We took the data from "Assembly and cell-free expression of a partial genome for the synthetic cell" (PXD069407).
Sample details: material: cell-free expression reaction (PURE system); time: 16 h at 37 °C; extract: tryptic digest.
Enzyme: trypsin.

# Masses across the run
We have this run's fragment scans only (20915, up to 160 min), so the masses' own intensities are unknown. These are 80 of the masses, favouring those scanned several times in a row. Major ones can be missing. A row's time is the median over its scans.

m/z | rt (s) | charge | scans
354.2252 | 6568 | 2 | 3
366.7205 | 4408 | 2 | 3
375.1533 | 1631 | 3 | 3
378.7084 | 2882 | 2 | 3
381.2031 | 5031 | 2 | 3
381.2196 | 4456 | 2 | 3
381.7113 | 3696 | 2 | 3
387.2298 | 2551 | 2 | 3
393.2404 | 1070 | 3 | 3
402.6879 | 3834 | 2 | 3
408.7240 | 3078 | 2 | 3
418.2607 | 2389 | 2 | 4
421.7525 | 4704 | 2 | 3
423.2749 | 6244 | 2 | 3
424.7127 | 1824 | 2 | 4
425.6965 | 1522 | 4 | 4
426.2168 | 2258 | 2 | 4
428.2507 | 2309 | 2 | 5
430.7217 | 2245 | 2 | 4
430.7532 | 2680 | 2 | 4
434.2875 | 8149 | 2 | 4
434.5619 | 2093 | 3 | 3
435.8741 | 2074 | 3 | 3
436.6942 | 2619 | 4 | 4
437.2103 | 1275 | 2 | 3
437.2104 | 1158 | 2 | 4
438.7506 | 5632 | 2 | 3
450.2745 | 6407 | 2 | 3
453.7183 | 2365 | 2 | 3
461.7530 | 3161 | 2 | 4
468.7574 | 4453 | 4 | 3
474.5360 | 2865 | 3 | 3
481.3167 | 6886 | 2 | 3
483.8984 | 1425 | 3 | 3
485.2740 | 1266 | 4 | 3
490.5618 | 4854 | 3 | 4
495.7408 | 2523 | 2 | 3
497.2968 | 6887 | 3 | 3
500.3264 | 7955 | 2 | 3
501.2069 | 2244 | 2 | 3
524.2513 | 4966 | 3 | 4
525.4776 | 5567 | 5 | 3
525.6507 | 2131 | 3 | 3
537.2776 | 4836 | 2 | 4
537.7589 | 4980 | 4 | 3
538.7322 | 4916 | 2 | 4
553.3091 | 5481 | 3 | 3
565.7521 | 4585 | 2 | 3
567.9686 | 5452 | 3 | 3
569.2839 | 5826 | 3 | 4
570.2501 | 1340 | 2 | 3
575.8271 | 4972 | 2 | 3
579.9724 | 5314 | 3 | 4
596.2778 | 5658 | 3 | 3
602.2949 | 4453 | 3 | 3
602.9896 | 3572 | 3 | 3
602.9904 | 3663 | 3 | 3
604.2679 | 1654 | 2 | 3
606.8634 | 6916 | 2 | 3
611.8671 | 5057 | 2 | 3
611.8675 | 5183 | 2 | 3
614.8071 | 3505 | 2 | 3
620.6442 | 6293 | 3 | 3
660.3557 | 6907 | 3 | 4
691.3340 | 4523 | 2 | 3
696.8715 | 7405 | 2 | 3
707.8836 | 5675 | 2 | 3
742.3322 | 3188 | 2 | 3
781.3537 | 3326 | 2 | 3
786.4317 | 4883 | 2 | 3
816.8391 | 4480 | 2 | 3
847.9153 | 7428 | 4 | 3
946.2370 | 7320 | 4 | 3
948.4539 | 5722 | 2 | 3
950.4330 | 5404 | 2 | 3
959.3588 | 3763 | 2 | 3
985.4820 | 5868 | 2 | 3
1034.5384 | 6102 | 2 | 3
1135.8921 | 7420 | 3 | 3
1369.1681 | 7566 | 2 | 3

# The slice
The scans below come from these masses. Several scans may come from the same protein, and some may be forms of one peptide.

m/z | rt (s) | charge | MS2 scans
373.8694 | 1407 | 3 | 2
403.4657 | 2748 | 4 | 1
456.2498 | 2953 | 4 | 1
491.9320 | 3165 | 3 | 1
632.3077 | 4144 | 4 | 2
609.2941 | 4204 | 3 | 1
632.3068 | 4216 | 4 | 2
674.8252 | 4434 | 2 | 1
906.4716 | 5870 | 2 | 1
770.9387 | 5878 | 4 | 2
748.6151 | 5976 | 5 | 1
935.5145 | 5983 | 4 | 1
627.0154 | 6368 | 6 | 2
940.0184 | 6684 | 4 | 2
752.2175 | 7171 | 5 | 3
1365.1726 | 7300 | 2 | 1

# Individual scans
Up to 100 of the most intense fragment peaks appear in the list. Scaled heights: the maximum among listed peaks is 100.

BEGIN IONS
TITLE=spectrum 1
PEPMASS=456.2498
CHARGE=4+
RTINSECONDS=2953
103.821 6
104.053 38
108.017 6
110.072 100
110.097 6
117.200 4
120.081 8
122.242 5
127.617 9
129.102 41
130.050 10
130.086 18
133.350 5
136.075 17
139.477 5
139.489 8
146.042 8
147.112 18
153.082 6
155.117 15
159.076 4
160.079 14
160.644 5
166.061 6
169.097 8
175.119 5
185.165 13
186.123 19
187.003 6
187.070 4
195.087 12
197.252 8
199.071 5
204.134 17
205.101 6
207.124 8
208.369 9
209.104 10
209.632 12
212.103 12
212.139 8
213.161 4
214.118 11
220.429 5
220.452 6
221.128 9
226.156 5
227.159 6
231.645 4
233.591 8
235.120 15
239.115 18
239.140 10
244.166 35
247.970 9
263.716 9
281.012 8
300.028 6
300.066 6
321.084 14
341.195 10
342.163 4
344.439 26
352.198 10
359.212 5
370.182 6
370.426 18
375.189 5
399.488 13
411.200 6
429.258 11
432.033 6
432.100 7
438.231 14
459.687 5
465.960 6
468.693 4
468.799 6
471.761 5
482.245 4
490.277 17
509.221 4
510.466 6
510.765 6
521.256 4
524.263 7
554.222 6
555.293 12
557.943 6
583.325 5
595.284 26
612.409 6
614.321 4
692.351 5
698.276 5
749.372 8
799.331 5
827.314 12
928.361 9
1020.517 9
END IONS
Fragment matches:
| m/z | ion |
|---|---|
| 147.112 | y1 +K |
| 204.134 | y2 +G |
| 341.195 | y3 +H |
| 555.293 | y5 +VD |
| 692.351 | y6 +H |
| 749.372 | y7 +G |
| 375.189 | y7++ |
| 482.245 | y9++ +TI |
| 1020.517 | y10 +G |
| 510.765 | y10++ |
| 490.277 | b4 |
| 352.198 | b6++ +VN |
| 129.102 | y1-H2O |
| 130.086 | y1-NH3 |
| 186.123 | y2-H2O |
| 239.140 | b2-NH3 |
| 471.761 | b9-H2O++ |
| 110.072 | imm. H |
Candidate peptides:
#1 [Delta:H(2)C(2)]-TKPHVNVGTIGHVDHGK, probable, 85%
Protein: Elongation factor Tu 1 (tufA, P0CE47, Escherichia coli)

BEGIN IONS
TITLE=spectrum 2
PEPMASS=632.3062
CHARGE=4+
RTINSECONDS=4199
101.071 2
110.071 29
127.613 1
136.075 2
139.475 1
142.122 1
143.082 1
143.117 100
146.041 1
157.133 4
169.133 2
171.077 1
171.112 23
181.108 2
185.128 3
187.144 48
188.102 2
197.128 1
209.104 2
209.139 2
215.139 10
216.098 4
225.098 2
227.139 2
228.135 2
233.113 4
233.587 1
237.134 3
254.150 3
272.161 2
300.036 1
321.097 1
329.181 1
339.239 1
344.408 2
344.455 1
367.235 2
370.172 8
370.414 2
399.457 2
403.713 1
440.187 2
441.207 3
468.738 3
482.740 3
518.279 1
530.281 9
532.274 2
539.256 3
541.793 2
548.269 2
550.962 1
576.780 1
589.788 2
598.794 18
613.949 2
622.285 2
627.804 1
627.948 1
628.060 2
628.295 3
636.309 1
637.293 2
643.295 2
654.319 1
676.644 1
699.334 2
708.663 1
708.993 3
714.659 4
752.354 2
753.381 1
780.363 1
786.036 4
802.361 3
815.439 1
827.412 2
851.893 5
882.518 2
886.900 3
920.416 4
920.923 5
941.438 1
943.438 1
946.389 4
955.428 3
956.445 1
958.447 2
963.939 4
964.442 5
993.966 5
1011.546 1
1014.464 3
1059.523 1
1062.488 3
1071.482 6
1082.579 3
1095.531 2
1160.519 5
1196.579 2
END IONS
Fragment matches:
| m/z | ion |
|---|---|
| 233.113 | y2 +VD |
| 370.172 | y3 +H |
| 441.207 | y4 +A |
| 1095.531 | y9 |
| 548.269 | y9++ |
| 1196.579 | y10 +T |
| 598.794 | y10++ |
| 802.361 | y13++ +EYD |
| 851.893 | y14++ +V |
| 920.416 | y15++ +H |
| 613.949 | y15+++ |
| 963.939 | y16++ +S |
| 1014.464 | y17++ +T |
| 676.644 | y17+++ |
| 1071.482 | y18++ +N |
| 714.659 | y18+++ |
| 752.354 | y19+++ +I |
| 786.036 | y20+++ +T |
| 171.112 | b2 +GI |
| 272.161 | b3 +T |
| 589.788 | y10-H2O++ |
| 955.428 | y16-NH3++ |
| 1062.488 | y18-H2O++ |
| 254.150 | b3-H2O |
| 367.235 | b4-H2O |
| 403.713 | b8-H2O++ |
| 143.117 | a2 |
| 627.804 | precursor-H2O++++ |
| 181.108 | int(AH-CO) |
| 187.144 | int(IT-CO) |
| 188.102 | int(NT-CO) |
| 197.128 | int(IT-H2O) |
| 209.104 | int(AH) |
| 209.139 | int(HV-CO) |
| 215.139 | int(IT) |
| 216.098 | int(NT) |
| 225.098 | int(SH) |
| 228.135 | int(IN) |
| 237.134 | int(HV) |
| 329.181 | int(TIN) |
| 440.187 | int(NTSH) |
| 110.071 | imm. H |
| 136.075 | imm. Y |
| 628.060 | precursor-H2O++++ isotope |
| 920.923 | y15++ isotope |
| 964.442 | y16++ isotope |
Candidate peptides:
#1 GITINTSHVEYDTPTRHYAHVD, confident, 99%
Protein: Elongation factor Tu 1 (tufA, P0CE47, Escherichia coli)

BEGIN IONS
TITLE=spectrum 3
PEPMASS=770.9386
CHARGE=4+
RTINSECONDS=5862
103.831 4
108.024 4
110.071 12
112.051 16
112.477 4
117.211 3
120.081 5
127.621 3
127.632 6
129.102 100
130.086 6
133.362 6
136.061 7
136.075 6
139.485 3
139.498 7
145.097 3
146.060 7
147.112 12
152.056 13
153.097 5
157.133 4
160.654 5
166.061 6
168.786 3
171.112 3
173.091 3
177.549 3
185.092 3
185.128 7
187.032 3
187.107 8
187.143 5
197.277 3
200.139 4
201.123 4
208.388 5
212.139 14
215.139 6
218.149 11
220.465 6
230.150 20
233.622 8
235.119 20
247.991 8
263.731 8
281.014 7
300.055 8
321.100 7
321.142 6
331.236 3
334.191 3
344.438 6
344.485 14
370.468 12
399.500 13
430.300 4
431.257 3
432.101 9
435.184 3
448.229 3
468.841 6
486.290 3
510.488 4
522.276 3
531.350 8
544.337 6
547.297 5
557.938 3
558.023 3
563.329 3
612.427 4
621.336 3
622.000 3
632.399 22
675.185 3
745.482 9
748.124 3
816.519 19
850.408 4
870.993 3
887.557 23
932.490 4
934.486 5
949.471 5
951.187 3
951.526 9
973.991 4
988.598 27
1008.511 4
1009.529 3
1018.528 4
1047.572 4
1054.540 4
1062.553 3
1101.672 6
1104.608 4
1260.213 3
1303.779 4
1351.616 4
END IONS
Fragment matches:
| m/z | ion |
|---|---|
| 147.112 | y1 +K |
| 218.149 | y2 +A |
| 331.236 | y3 +L |
| 430.300 | y4 +V |
| 531.350 | y5 +T |
| 632.399 | y6 +T |
| 745.482 | y7 +I |
| 816.519 | y8 +A |
| 887.557 | y9 +A |
| 988.598 | y10 +T |
| 1101.672 | y11 +L |
| 1303.779 | y13 +TT |
| 870.993 | y17++ |
| 951.187 | y28+++ |
| 230.150 | b2 +TK |
| 563.329 | b5 +PHV |
| 1104.608 | b11 |
| 621.336 | b12++ +H |
| 129.102 | y1-H2O |
| 130.086 | y1-NH3 |
| 200.139 | y2-H2O |
| 201.123 | y2-NH3 |
| 486.290 | y10-NH3++ |
| 212.139 | b2-H2O |
| 448.229 | int(PHVN) |
| 547.297 | int(PHVNV) |
| 110.071 | imm. H |
| 951.526 | y28+++ isotope |
Candidate peptides:
#1 TKPHVNVGTIGHVDHGKTTLTAAITTVLAK, confident, 99%
Protein: Elongation factor Tu 1 (tufA, P0CE47, Escherichia coli)

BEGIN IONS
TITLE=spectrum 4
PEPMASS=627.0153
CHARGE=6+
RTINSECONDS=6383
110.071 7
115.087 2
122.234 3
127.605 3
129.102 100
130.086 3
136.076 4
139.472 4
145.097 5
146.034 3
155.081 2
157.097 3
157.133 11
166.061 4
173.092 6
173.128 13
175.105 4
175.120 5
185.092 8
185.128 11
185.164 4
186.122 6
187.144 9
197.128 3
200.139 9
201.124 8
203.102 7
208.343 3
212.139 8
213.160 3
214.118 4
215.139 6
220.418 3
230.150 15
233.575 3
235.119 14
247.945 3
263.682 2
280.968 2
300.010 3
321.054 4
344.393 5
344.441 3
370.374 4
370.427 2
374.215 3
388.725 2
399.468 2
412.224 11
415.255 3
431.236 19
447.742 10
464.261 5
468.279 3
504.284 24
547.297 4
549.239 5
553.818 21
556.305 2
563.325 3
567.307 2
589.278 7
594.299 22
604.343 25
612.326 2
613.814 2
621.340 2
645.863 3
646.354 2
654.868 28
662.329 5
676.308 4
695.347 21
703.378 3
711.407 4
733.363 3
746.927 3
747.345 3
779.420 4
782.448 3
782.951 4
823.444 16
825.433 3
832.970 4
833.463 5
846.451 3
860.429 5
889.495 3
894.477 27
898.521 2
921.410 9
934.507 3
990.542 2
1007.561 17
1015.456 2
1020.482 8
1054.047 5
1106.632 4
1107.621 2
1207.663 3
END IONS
Against scan 3, the neutral mass is about 676.32 Da heavier. The peaks in common include that scan's b2, b5 and b12++. Shifted by that mass: that scan's y1 to 823.444 (y8 here), y2 to 894.477 (y9 here), y3 to 1007.561 (y10 here), y4 to 1106.632 (y11 here).
Fragment matches:
| m/z | ion |
|---|---|
| 175.120 | y1 +R |
| 374.215 | y4 +GAA |
| 431.236 | y5 +G |
| 594.299 | y6 +Y |
| 695.347 | y7 +T |
| 823.444 | y8 +K |
| 412.224 | y8++ |
| 894.477 | y9 +A |
| 447.742 | y9++ |
| 1007.561 | y10 +L |
| 504.284 | y10++ |
| 1106.632 | y11 +V |
| 553.818 | y11++ |
| 604.343 | y12++ +T |
| 654.868 | y13++ +T |
| 711.407 | y14++ +I |
| 746.927 | y15++ +A |
| 782.448 | y16++ +A |
| 832.970 | y17++ +T |
| 230.150 | b2 +TK |
| 464.261 | b4 +PH |
| 563.325 | b5 +V |
| 388.725 | b7++ +NV |
| 833.463 | b8 +G |
| 934.507 | b9 +T |
| 621.340 | b12++ +IGH |
| 825.433 | b16++ |
| 779.420 | b23+++ |
| 645.863 | y13-H2O++ |
| 646.354 | y13-NH3++ |
| 212.139 | b2-H2O |
| 129.102 | int(VG-CO) |
| 145.097 | int(TA-CO) |
| 155.081 | int(TA-H2O) |
| 157.097 | int(VG) |
| 157.133 | int(AI-CO) |
| 173.092 | int(TA) |
| 173.128 | int(TV-CO) |
| 185.092 | int(TT-H2O) |
| 185.128 | int(AI) |
| 185.164 | int(VL-CO) |
| 186.122 | int(GK) |
| 187.144 | int(TI-CO) |
| 197.128 | int(TI-H2O) |
| 200.139 | int(AK) |
| 201.124 | int(TV) |
| 203.102 | int(TT) |
| 213.160 | int(VL) |
| 214.118 | int(VN) |
| 215.139 | int(TI) |
| 235.119 | int(PH) |
| 415.255 | int(ITTV) |
| 547.297 | int(PHVNV) |
| 110.071 | imm. H |
| 136.076 | imm. Y |
| 782.951 | y16++ isotope |
Candidate peptides:
#1 TKPHVNVGTIGHVDHGKTTLTAAITTVLAKTYGGAAR, confident, 98%
Protein: Elongation factor Tu 1 (tufA, P0CE47, Escherichia coli)

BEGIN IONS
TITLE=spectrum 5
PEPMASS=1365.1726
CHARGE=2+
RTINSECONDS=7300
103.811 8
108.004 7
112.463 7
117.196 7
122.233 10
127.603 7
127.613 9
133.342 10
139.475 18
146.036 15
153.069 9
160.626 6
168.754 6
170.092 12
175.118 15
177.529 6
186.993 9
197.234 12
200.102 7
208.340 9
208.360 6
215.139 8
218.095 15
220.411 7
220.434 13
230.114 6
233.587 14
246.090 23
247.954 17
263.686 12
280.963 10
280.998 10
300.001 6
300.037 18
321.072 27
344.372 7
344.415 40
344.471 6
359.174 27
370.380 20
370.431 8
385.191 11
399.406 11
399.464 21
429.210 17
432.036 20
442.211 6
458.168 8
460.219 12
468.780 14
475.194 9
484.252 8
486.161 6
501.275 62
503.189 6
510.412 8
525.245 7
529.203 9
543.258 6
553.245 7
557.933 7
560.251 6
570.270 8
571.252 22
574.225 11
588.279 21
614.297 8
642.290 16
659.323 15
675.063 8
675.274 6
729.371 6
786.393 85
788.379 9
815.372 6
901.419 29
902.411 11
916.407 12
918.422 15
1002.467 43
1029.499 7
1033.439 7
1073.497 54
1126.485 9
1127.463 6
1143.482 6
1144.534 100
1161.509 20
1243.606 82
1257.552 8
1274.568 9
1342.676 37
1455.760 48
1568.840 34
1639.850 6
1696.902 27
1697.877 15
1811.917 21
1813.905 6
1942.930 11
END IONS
Fragment matches:
| m/z | ion |
|---|---|
| 175.118 | y1 +R |
| 501.275 | y4 +PQT |
| 729.371 | y6 +PM |
| 786.393 | y7 +G |
| 901.419 | y8 +D |
| 1002.467 | y9 +T |
| 1073.497 | y10 +A |
| 1144.534 | y11 +A |
| 1243.606 | y12 +V |
| 1342.676 | y13 +V |
| 1455.760 | y14 +L |
| 1568.840 | y15 +I |
| 1696.902 | y17 +GA |
| 1811.917 | y18 +D |
| 246.090 | b2 +NM |
| 359.174 | b3 +I |
| 460.219 | b4 +T |
| 588.279 | b6 +GA |
| 659.323 | b7 +A |
| 918.422 | b9 +QM |
| 1033.439 | b10 +D |
| 1161.509 | b12 +GA |
| 1274.568 | b13 +I |
| 484.252 | y4-NH3 |
| 614.297 | y5-H2O |
| 442.211 | b4-H2O |
| 570.270 | b6-H2O |
| 571.252 | b6-NH3 |
| 642.290 | b7-NH3 |
| 1143.482 | b12-H2O |
| 1257.552 | b13-NH3 |
| 218.095 | a2 |
| 200.102 | int(AQ) |
| 215.139 | int(IT) |
| 230.114 | int(QT) |
Candidate peptides:
#1 NMITGAAQMDGAILVVAATDGPMPQTR, confident, 99%
Protein: Elongation factor Tu 1 (tufA, P0CE47, Escherichia coli)

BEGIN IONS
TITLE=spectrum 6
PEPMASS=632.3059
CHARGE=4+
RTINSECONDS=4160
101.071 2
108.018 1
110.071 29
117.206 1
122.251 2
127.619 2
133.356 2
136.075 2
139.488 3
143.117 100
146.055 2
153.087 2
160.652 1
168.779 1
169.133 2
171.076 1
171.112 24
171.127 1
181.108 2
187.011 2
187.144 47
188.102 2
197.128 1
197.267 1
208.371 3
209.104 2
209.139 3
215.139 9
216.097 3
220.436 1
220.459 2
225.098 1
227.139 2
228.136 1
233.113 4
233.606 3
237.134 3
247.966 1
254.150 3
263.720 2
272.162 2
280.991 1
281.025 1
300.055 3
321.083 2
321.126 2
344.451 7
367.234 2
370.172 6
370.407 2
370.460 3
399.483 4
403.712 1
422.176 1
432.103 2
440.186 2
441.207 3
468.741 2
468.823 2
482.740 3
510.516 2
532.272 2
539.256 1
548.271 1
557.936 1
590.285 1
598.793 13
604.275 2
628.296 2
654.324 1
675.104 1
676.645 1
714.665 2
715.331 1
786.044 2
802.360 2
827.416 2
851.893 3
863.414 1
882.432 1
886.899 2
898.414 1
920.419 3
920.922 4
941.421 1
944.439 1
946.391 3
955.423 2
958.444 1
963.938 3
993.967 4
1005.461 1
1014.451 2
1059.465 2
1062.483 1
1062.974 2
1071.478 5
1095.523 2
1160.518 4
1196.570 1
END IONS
The same precursor as scan 2. Recurring here: that scan's y14++, y15++, y16++, y17++, y17+++, y18++, y18+++ and y20+++.
Fragment matches:
| m/z | ion |
|---|---|
| 233.113 | y2 +VD |
| 370.172 | y3 +H |
| 441.207 | y4 +A |
| 604.275 | y5 +Y |
| 1095.523 | y9 |
| 548.271 | y9++ |
| 1196.570 | y10 +T |
| 598.793 | y10++ |
| 802.360 | y13++ +EYD |
| 851.893 | y14++ +V |
| 920.419 | y15++ +H |
| 963.938 | y16++ +S |
| 1014.451 | y17++ +T |
| 676.645 | y17+++ |
| 1071.478 | y18++ +N |
| 714.665 | y18+++ |
| 786.044 | y20+++ +TI |
| 171.112 | b2 +GI |
| 272.162 | b3 +T |
| 539.256 | y9-H2O++ |
| 590.285 | y10-NH3++ |
| 955.423 | y16-NH3++ |
| 1005.461 | y17-H2O++ |
| 1062.483 | y18-H2O++ |
| 1062.974 | y18-NH3++ |
| 254.150 | b3-H2O |
| 367.234 | b4-H2O |
| 403.712 | b8-H2O++ |
| 143.117 | a2 |
| 181.108 | int(AH-CO) |
| 187.144 | int(IT-CO) |
| 188.102 | int(NT-CO) |
| 197.128 | int(IT-H2O) |
| 209.104 | int(AH) |
| 209.139 | int(HV-CO) |
| 215.139 | int(IT) |
| 216.097 | int(NT) |
| 225.098 | int(SH) |
| 228.136 | int(IN) |
| 237.134 | int(HV) |
| 440.186 | int(NTSH) |
| 110.071 | imm. H |
| 136.075 | imm. Y |
| 920.922 | y15++ isotope |
Candidate peptides:
#1 GITINTSHVEYDTPTRHYAHVD, confident, 99%
Protein: Elongation factor Tu 1 (tufA, P0CE47, Escherichia coli)

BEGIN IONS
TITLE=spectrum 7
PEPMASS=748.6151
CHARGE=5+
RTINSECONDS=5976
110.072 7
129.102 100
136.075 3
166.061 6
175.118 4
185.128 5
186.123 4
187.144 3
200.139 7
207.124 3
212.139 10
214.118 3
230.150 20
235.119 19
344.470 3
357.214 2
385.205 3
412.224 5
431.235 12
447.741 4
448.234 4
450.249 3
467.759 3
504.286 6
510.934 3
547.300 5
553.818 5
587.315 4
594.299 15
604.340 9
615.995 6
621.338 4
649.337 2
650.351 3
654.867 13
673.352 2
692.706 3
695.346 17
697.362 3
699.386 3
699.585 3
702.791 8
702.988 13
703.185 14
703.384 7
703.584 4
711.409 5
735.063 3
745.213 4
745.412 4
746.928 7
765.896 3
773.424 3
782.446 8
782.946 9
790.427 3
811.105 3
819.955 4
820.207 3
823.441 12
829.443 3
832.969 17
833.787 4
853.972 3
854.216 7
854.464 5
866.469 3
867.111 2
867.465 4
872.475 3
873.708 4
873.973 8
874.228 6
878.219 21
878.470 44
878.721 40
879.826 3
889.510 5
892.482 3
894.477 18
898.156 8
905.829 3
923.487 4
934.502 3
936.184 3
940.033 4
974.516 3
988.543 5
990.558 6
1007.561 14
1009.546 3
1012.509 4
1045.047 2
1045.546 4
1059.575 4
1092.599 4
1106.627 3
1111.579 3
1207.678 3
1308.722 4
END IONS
Compared with scan 4, the neutral mass is about 18.01 Da lighter. The peaks in common include scan 4's y11, y11++, y12++, y13++, y14++, y15++, y16++ and y17++. Shifted by that mass, divided by the ion's charge: that scan's b23+++ to 773.424.
Fragment matches:
| m/z | ion |
|---|---|
| 175.118 | y1 +R |
| 431.235 | y5 |
| 594.299 | y6 +Y |
| 695.346 | y7 +T |
| 823.441 | y8 +K |
| 412.224 | y8++ |
| 894.477 | y9 +A |
| 447.741 | y9++ |
| 1007.561 | y10 +L |
| 504.286 | y10++ |
| 1106.627 | y11 +V |
| 553.818 | y11++ |
| 1207.678 | y12 +T |
| 604.340 | y12++ |
| 1308.722 | y13 +T |
| 654.867 | y13++ |
| 711.409 | y14++ +I |
| 746.928 | y15++ +A |
| 782.446 | y16++ +A |
| 832.969 | y17++ +T |
| 889.510 | y18++ +L |
| 940.033 | y19++ +T |
| 990.558 | y20++ +T |
| 898.156 | y27+++ |
| 988.543 | y30+++ +GTI |
| 1059.575 | y32+++ +NV |
| 1092.599 | y33+++ +V |
| 230.150 | b2 +TK |
| 934.502 | b9 |
| 467.759 | b9++ |
| 621.338 | b12++ +IGH |
| 587.315 | b17+++ |
| 773.424 | b23+++ |
| 811.105 | b24+++ +I |
| 878.470 | b26+++ +TT |
| 212.139 | b2-H2O |
| 745.213 | precursor-NH3^5 |
| 185.128 | int(AI) |
| 186.123 | int(GK) |
| 200.139 | int(AK) |
| 207.124 | int(PH-CO) |
| 214.118 | int(VN) |
| 235.119 | int(PH) |
| 357.214 | int(LTAA) |
| 547.300 | int(PHVNV) |
| 110.072 | imm. H |
| 136.075 | imm. Y |
| 745.412 | precursor-NH3^5 isotope |
| 782.946 | y16++ isotope |
Candidate peptides:
#1 TKPHVNVGTIGHVD[Dehydrated]HGKTTLTAAITTVLAKTYGGAAR, likely, 80%
Protein: Elongation factor Tu 1 (tufA, P0CE47, Escherichia coli), if the peptide is right

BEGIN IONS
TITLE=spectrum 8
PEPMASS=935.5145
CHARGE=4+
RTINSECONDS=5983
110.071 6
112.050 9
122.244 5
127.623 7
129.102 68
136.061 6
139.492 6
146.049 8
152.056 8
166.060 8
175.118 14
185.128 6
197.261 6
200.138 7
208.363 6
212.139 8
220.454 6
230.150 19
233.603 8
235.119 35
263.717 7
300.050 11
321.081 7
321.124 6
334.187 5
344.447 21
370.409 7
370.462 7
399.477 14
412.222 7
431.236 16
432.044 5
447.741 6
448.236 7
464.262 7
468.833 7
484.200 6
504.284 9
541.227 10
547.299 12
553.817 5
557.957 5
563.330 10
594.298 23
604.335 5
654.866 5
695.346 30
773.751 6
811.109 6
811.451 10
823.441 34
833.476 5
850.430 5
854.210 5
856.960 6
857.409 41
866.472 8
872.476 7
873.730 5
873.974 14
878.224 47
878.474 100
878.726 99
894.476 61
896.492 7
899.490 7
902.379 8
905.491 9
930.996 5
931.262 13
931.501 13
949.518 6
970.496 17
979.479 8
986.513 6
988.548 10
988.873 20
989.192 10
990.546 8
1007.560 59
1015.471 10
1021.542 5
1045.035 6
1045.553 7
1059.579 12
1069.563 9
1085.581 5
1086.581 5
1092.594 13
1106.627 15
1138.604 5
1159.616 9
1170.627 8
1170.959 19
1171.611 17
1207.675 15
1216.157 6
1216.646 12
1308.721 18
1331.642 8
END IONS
Fragment matches:
| m/z | ion |
|---|---|
| 175.118 | y1 +R |
| 431.236 | y5 |
| 594.298 | y6 +Y |
| 695.346 | y7 +T |
| 823.441 | y8 +K |
| 412.222 | y8++ |
| 894.476 | y9 +A |
| 447.741 | y9++ |
| 1007.560 | y10 +L |
| 504.284 | y10++ |
| 1106.627 | y11 +V |
| 553.817 | y11++ |
| 1207.675 | y12 +T |
| 604.335 | y12++ |
| 1308.721 | y13 +T |
| 654.866 | y13++ |
| 990.546 | y20++ |
| 988.548 | y30+++ |
| 1059.579 | y32+++ +NV |
| 1092.594 | y33+++ +V |
| 1170.627 | y35+++ +PH |
| 878.224 | y35++++ |
| 230.150 | b2 +TK |
| 464.262 | b4 +PH |
| 563.330 | b5 +V |
| 930.996 | b18++ |
| 1159.616 | b23++ |
| 1216.157 | b24++ +I |
| 811.109 | b24+++ |
| 878.474 | b26+++ +TT |
| 212.139 | b2-H2O |
| 931.262 | precursor-NH3++++ |
| 185.128 | int(AI) |
| 200.138 | int(AK) |
| 235.119 | int(PH) |
| 334.187 | int(PHV) |
| 547.299 | int(PHVNV) |
| 110.071 | imm. H |
| 1170.959 | y35+++ isotope |
Candidate peptides:
#1 TKPHVNVGTIGHVD[Dehydrated]HGKTTLTAAITTVLAKTYGGAAR, possible, 40%
#2 TKPHVNVGT[Dehydrated]IGHVDHGKTTLTAAITTVLAKTYGGAAR, unlikely, 20%
#3 TKPHVNVGTIGHVDHGKT[Dehydrated]TLTAAITTVLAKTYGGAAR, unlikely, 10%
The site of the modification is ambiguous.
Protein: Elongation factor Tu 1 (tufA, P0CE47, Escherichia coli), if the peptide is right

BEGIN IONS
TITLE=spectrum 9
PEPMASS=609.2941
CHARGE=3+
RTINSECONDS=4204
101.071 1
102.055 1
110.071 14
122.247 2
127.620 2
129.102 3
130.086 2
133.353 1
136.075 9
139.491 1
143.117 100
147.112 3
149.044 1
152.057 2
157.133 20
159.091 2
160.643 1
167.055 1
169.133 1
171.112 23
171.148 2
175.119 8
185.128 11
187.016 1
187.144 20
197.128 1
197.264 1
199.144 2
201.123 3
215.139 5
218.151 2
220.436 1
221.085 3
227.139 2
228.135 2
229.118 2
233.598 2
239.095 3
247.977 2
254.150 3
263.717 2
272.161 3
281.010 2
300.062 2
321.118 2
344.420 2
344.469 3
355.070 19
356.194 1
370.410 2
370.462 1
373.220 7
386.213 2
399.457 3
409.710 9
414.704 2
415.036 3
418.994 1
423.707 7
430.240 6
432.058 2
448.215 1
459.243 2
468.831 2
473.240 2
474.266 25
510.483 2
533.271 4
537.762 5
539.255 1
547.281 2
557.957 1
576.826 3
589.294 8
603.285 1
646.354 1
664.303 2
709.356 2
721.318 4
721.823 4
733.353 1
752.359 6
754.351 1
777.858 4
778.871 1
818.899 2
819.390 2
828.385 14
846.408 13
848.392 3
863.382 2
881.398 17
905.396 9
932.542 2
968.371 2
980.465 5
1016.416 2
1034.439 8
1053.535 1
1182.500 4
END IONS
Fragment matches: none
Candidate peptides: unassigned

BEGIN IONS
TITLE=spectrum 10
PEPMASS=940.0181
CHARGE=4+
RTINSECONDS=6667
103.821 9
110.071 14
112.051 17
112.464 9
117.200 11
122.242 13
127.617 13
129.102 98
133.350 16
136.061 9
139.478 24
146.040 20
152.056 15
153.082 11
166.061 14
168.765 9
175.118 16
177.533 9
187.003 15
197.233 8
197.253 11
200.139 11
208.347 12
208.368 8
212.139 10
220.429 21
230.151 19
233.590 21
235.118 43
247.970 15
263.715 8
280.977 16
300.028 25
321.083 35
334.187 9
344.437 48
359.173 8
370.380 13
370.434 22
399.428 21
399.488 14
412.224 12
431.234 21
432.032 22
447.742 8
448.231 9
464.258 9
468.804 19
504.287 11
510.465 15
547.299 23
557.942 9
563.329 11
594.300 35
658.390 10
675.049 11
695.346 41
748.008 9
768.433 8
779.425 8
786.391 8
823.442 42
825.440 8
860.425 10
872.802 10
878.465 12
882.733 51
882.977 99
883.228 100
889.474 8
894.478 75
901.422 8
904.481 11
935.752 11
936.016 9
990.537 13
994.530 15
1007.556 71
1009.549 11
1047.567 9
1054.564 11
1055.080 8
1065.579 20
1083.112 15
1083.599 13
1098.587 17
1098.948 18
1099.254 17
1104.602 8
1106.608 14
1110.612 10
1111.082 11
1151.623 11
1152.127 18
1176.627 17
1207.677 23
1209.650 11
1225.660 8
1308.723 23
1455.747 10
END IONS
The same neutral mass as scan 4, at another charge, but 5 min later. Recurring here: that scan's y6, y7, y8, y8++, y9, y9++, y10 and y10++.
Fragment matches:
| m/z | ion |
|---|---|
| 175.118 | y1 +R |
| 431.234 | y5 |
| 594.300 | y6 +Y |
| 695.346 | y7 +T |
| 823.442 | y8 +K |
| 412.224 | y8++ |
| 894.478 | y9 +A |
| 447.742 | y9++ |
| 1007.556 | y10 +L |
| 504.287 | y10++ |
| 1207.677 | y12 +TV |
| 1308.723 | y13 +T |
| 1083.112 | y22++ |
| 994.530 | y30+++ |
| 1065.579 | y32+++ +NV |
| 1098.587 | y33+++ +V |
| 1176.627 | y35+++ +PH |
| 882.733 | y35++++ |
| 230.151 | b2 +TK |
| 464.258 | b4 +PH |
| 563.329 | b5 +V |
| 1104.602 | b11 |
| 1455.747 | b14 +HVD |
| 825.440 | b16++ +HG |
| 889.474 | b17++ +K |
| 990.537 | b19++ +TT |
| 779.425 | b23+++ |
| 212.139 | b2-H2O |
| 935.752 | precursor-NH3++++ |
| 334.187 | int(PHV) |
| 448.231 | int(PHVN) |
| 547.299 | int(PHVNV) |
| 110.071 | imm. H |
| 882.977 | y35++++ isotope |
| 883.228 | y35++++ 2nd isotope |
Candidate peptides:
#1 TKPHVNVGTIGHVDHGKTTLTAAITTVLAKTYGGAAR, confident, 99%
Protein: Elongation factor Tu 1 (tufA, P0CE47, Escherichia coli)

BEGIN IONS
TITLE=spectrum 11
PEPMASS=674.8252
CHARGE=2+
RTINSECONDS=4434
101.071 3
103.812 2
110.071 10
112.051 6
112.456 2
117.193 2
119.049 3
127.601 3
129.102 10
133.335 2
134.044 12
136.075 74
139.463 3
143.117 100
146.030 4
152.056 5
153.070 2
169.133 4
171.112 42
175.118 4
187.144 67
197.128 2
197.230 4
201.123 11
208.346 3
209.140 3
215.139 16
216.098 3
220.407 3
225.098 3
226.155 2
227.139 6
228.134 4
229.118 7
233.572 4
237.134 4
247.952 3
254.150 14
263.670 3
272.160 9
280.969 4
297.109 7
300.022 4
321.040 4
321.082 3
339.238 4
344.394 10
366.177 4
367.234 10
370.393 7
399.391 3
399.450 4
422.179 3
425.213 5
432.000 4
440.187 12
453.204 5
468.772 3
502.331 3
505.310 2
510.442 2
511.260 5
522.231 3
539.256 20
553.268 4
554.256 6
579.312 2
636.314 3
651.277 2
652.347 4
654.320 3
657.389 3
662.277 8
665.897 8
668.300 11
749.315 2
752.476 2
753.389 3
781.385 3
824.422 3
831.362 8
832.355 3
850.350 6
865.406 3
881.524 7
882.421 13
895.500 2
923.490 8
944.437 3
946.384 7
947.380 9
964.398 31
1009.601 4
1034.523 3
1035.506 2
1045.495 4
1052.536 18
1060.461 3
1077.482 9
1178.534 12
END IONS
Fragment matches:
| m/z | ion |
|---|---|
| 134.044 | y1 +D |
| 297.109 | y2 +Y |
| 662.277 | y5 +HVE |
| 749.315 | y6 +S |
| 850.350 | y7 +T |
| 964.398 | y8 +N |
| 1077.482 | y9 +I |
| 1178.534 | y10 +T |
| 171.112 | b2 +GI |
| 272.160 | b3 +T |
| 824.422 | b8 |
| 923.490 | b9 +V |
| 1052.536 | b10 +E |
| 832.355 | y7-H2O |
| 946.384 | y8-H2O |
| 947.380 | y8-NH3 |
| 1060.461 | y9-NH3 |
| 254.150 | b3-H2O |
| 367.234 | b4-H2O |
| 1034.523 | b10-H2O |
| 1035.506 | b10-NH3 |
| 143.117 | a2 |
| 895.500 | a9 |
| 187.144 | int(IT-CO) |
| 197.128 | int(IT-H2O) |
| 201.123 | int(VE-CO) |
| 209.140 | int(HV-CO) |
| 215.139 | int(IT) |
| 216.098 | int(NT) |
| 225.098 | int(SH) |
| 228.134 | int(IN) |
| 229.118 | int(VE) |
| 237.134 | int(HV) |
| 366.177 | int(HVE) |
| 425.213 | int(TSHV) |
| 440.187 | int(NTSH) |
| 110.071 | imm. H |
| 136.075 | imm. Y |
Candidate peptides:
#1 GITINTSHVEYD, confident, 99%
Protein: Elongation factor Tu 1 (tufA, P0CE47, Escherichia coli)

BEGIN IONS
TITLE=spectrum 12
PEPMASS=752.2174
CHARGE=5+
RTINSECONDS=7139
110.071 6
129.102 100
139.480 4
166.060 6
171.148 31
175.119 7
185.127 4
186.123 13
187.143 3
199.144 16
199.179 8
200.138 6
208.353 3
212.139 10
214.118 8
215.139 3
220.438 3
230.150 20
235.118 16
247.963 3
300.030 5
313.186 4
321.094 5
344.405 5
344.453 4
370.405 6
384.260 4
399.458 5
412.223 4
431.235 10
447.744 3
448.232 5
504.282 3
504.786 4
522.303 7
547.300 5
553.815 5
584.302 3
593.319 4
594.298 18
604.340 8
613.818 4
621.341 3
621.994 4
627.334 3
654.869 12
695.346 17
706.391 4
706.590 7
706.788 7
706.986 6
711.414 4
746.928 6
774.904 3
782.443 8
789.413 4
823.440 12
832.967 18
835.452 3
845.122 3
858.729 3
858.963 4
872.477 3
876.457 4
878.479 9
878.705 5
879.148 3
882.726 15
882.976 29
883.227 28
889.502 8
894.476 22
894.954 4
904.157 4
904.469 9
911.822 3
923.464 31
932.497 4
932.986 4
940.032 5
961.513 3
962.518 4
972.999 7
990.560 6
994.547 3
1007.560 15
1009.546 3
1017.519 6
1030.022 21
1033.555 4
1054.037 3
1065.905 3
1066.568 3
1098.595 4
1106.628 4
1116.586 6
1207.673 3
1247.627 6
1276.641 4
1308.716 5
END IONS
Same neutral mass as scan 4, at another charge, but 13 min later. Recurring here: that scan's y11, y11++, y12++, y13++, y14++, y15++, y16++ and y17++.
Fragment matches:
| m/z | ion |
|---|---|
| 175.119 | y1 +R |
| 431.235 | y5 |
| 594.298 | y6 +Y |
| 695.346 | y7 +T |
| 823.440 | y8 +K |
| 412.223 | y8++ |
| 894.476 | y9 +A |
| 447.744 | y9++ |
| 1007.560 | y10 +L |
| 504.282 | y10++ |
| 1106.628 | y11 +V |
| 553.815 | y11++ |
| 1207.673 | y12 +T |
| 604.340 | y12++ |
| 1308.716 | y13 +T |
| 654.869 | y13++ |
| 711.414 | y14++ +I |
| 746.928 | y15++ +A |
| 782.443 | y16++ +A |
| 832.967 | y17++ +T |
| 889.502 | y18++ +L |
| 940.032 | y19++ +T |
| 990.560 | y20++ +T |
| 904.157 | y27+++ |
| 994.547 | y30+++ +GTI |
| 1098.595 | y33+++ +VNV |
| 230.150 | b2 +TK |
| 621.341 | b12++ |
| 593.319 | b17+++ |
| 876.457 | y9-H2O |
| 212.139 | b2-H2O |
| 313.186 | int(VNV) |
| 448.232 | int(PHVN) |
| 547.300 | int(PHVNV) |
| 110.071 | imm. H |
| 504.786 | y10++ isotope |
Candidate peptides:
#1 TKPHVNVGTIGHVDHGKTTLTAAITTVLAKTYGGAAR, confident, 98%
Protein: Elongation factor Tu 1 (tufA, P0CE47, Escherichia coli)

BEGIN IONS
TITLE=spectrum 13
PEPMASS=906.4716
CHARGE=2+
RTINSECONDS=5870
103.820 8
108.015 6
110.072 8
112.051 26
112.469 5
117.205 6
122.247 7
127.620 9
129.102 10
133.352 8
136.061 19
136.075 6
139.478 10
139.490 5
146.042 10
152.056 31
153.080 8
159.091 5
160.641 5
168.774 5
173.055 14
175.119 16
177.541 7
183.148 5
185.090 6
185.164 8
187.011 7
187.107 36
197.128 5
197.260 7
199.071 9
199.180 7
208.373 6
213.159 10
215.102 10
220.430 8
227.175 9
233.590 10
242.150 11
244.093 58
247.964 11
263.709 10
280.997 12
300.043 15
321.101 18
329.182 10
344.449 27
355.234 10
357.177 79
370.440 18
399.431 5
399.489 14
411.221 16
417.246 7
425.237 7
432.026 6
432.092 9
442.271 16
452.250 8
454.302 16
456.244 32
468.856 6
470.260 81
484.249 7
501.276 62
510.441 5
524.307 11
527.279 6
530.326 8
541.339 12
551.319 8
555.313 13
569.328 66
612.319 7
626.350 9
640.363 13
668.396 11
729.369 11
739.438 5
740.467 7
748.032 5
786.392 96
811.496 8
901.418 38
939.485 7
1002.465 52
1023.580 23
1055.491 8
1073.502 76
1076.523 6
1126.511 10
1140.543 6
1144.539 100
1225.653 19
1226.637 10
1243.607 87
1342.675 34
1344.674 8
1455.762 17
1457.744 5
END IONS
Against scan 5, this peptide measures about 917.40 Da lighter. Recurring here: that scan's y7, y8, y9, y10, y11, y12, y13 and y14.
Fragment matches:
| m/z | ion |
|---|---|
| 175.119 | y1 +R |
| 501.276 | y4 +PQT |
| 729.369 | y6 +PM |
| 786.392 | y7 +G |
| 901.418 | y8 +D |
| 1002.465 | y9 +T |
| 1073.502 | y10 +A |
| 1144.539 | y11 +A |
| 1243.607 | y12 +V |
| 1342.675 | y13 +V |
| 1455.762 | y14 +L |
| 173.055 | b2 +DG |
| 244.093 | b3 +A |
| 357.177 | b4 +I |
| 470.260 | b5 +L |
| 569.328 | b6 +V |
| 668.396 | b7 +V |
| 739.438 | b8 +A |
| 484.249 | y4-NH3 |
| 1055.491 | y10-H2O |
| 452.250 | b5-H2O |
| 551.319 | b6-H2O |
| 329.182 | a4 |
| 185.164 | int(LV-CO) |
| 199.180 | int(IL-CO) |
| 213.159 | int(LV) |
| 227.175 | int(IL) |
| 242.150 | int(GAI) |
| 355.234 | int(GAIL) |
Candidate peptides:
#1 DGAILVVAATDGPMPQTR, confident, 99%
Protein: Elongation factor Tu 1 (tufA, P0CE47, Escherichia coli)

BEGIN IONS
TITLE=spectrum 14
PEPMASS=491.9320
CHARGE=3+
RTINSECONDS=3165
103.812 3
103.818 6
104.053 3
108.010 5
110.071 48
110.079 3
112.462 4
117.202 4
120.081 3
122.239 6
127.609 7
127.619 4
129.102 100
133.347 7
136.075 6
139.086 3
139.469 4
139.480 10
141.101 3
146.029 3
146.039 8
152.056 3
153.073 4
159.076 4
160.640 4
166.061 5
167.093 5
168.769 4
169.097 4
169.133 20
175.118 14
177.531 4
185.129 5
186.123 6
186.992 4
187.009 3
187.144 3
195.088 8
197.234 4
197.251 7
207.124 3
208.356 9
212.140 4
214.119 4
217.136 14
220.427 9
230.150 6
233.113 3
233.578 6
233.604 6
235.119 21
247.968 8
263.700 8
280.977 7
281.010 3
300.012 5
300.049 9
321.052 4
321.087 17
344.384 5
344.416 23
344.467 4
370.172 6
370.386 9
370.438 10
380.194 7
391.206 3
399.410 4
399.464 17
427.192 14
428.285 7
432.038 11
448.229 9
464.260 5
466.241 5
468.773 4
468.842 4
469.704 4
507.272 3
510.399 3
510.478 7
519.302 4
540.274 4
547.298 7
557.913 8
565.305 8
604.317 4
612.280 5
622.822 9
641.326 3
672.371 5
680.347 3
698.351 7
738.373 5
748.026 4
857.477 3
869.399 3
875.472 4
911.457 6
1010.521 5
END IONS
Fragment matches:
| m/z | ion |
|---|---|
| 233.113 | y2 +VD |
| 370.172 | y3 +H |
| 427.192 | y4 +G |
| 540.274 | y5 +I |
| 641.326 | y6 +T |
| 698.351 | y7 +G |
| 911.457 | y9 +NV |
| 1010.521 | y10 +V |
| 622.822 | y12++ +PH |
| 230.150 | b2 +TK |
| 464.260 | b4 +PH |
| 212.140 | b2-H2O |
| 110.071 | imm. H |
Candidate peptides:
#1 TKPHVNVGTIGHVD, confident, 98%
Protein: Elongation factor Tu 1 (tufA, P0CE47, Escherichia coli)

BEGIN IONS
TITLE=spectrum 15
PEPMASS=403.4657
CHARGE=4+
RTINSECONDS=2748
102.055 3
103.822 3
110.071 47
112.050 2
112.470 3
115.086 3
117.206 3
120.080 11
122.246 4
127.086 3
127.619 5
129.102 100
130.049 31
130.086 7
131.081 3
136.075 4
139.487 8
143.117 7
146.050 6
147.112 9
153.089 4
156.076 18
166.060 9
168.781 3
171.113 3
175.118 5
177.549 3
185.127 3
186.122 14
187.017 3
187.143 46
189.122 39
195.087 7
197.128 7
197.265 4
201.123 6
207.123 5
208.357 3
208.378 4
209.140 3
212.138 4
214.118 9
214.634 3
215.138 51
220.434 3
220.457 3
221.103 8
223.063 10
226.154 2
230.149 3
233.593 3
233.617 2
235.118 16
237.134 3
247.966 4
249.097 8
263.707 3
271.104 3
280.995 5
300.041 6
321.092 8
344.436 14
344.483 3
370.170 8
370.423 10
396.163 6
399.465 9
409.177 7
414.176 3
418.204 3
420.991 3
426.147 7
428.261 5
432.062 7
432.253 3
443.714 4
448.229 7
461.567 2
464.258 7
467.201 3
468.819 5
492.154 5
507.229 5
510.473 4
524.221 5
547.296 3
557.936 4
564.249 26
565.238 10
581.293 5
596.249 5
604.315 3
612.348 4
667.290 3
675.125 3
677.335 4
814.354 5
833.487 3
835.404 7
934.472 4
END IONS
Compared with scan 14, this peptide measures about 137.06 Da heavier. Recurring here: scan 14's b2 and b4. Moved by the same mass: scan 14's y2 to 370.170 (y3 here), y3 to 507.229 (y4 here), y4 to 564.249 (y5 here), y5 to 677.335 (y6 here), y7 to 835.404 (y8 here).
Fragment matches:
| m/z | ion |
|---|---|
| 156.076 | y1 +H |
| 271.104 | y2 +D |
| 370.170 | y3 +V |
| 507.229 | y4 +H |
| 564.249 | y5 +G |
| 677.335 | y6 +I |
| 835.404 | y8 +GT |
| 418.204 | y8++ |
| 934.472 | y9 +V |
| 230.149 | b2 +TK |
| 464.258 | b4 +PH |
| 212.138 | b2-H2O |
| 110.071 | imm. H |
Candidate peptides:
#1 TKPHVNVGTIGHVDH, confident, 99%
Protein: Elongation factor Tu 1 (tufA, P0CE47, Escherichia coli)

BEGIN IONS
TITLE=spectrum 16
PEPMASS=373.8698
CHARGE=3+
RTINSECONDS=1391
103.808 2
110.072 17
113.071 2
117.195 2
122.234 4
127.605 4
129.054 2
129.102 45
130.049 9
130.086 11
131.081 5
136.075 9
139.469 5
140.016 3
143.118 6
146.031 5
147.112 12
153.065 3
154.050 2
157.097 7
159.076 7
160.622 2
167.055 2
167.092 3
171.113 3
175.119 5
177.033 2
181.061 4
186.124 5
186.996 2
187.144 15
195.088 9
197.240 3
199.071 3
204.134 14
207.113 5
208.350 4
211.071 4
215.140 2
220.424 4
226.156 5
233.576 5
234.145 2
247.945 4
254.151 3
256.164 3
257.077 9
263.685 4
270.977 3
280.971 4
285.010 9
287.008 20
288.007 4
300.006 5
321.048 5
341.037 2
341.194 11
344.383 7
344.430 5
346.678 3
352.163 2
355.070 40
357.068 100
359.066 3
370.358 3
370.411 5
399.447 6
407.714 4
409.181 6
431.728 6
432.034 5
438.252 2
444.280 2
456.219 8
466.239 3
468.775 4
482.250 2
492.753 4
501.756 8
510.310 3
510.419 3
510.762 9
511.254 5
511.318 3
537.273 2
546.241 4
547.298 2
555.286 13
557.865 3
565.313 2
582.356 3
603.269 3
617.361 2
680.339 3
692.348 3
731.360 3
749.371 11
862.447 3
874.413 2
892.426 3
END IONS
Relative to scan 1, the neutral mass is about 702.38 Da lighter. The peaks in common include that scan's y1, y2, y3, y5, y6, y7, y9++ and y10++.
Fragment matches:
| m/z | ion |
|---|---|
| 147.112 | y1 +K |
| 204.134 | y2 +G |
| 341.194 | y3 +H |
| 456.219 | y4 +D |
| 555.286 | y5 +V |
| 692.348 | y6 +H |
| 346.678 | y6++ |
| 749.371 | y7 +G |
| 862.447 | y8 +I |
| 431.728 | y8++ |
| 482.250 | y9++ +T |
| 510.762 | y10++ +G |
| 157.097 | b2 +VG |
| 565.313 | b6 |
| 130.086 | y1-NH3 |
| 186.124 | y2-H2O |
| 537.273 | y5-H2O |
| 731.360 | y7-H2O |
| 501.756 | y10-H2O++ |
| 547.298 | b6-H2O |
| 129.102 | a2 |
| 352.163 | int(HVD) |
| 409.181 | int(GHVD) |
| 110.072 | imm. H |
Candidate peptides:
#1 VGTIGHVDHGK, confident, 99%
Protein: Elongation factor Tu 1 (tufA, P0CE47, Escherichia coli) (or a close relative)

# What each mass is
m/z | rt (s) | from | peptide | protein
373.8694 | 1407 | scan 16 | VGTIGHVDHGK | tufA (or a close relative)
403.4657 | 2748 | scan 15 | TKPHVNVGTIGHVDH | tufA
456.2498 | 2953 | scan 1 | [Delta:H(2)C(2)]-TKPHVNVGTIGHVDHGK | tufA
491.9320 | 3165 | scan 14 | TKPHVNVGTIGHVD | tufA
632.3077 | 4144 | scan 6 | GITINTSHVEYDTPTRHYAHVD | tufA
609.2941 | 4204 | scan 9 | no label | -
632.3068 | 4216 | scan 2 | GITINTSHVEYDTPTRHYAHVD | tufA
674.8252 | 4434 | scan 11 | GITINTSHVEYD | tufA
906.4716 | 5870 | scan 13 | DGAILVVAATDGPMPQTR | tufA
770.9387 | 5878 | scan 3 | TKPHVNVGTIGHVDHGKTTLTAAITTVLAK | tufA
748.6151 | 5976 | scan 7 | TKPHVNVGTIGHVD[Dehydrated]HGKTTLTAAITTVLAKTYGGAAR (uncertain) | tufA, if the peptide is right
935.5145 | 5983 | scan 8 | TKPHVNVGTIGHVD[Dehydrated]HGKTTLTAAITTVLAKTYGGAAR (only a guess) | tufA, if the peptide is right
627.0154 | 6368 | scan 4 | TKPHVNVGTIGHVDHGKTTLTAAITTVLAKTYGGAAR | tufA
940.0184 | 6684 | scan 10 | TKPHVNVGTIGHVDHGKTTLTAAITTVLAKTYGGAAR | tufA
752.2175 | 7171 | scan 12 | TKPHVNVGTIGHVDHGKTTLTAAITTVLAKTYGGAAR | tufA
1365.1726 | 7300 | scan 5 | NMITGAAQMDGAILVVAATDGPMPQTR | tufA

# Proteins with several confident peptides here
- Scans 1, 2, 3, 4, 5, 6, 10, 11, 12, 13, 14, 15 and 16: 10 peptides of Elongation factor Tu 1 (tufA, P0CE47, Escherichia coli). These scans cover residues 9-45, 60-81 and 91-117 of its 394 residues. 1 of the peptides could also come from a close relative. Scans 7 and 8 may belong here too.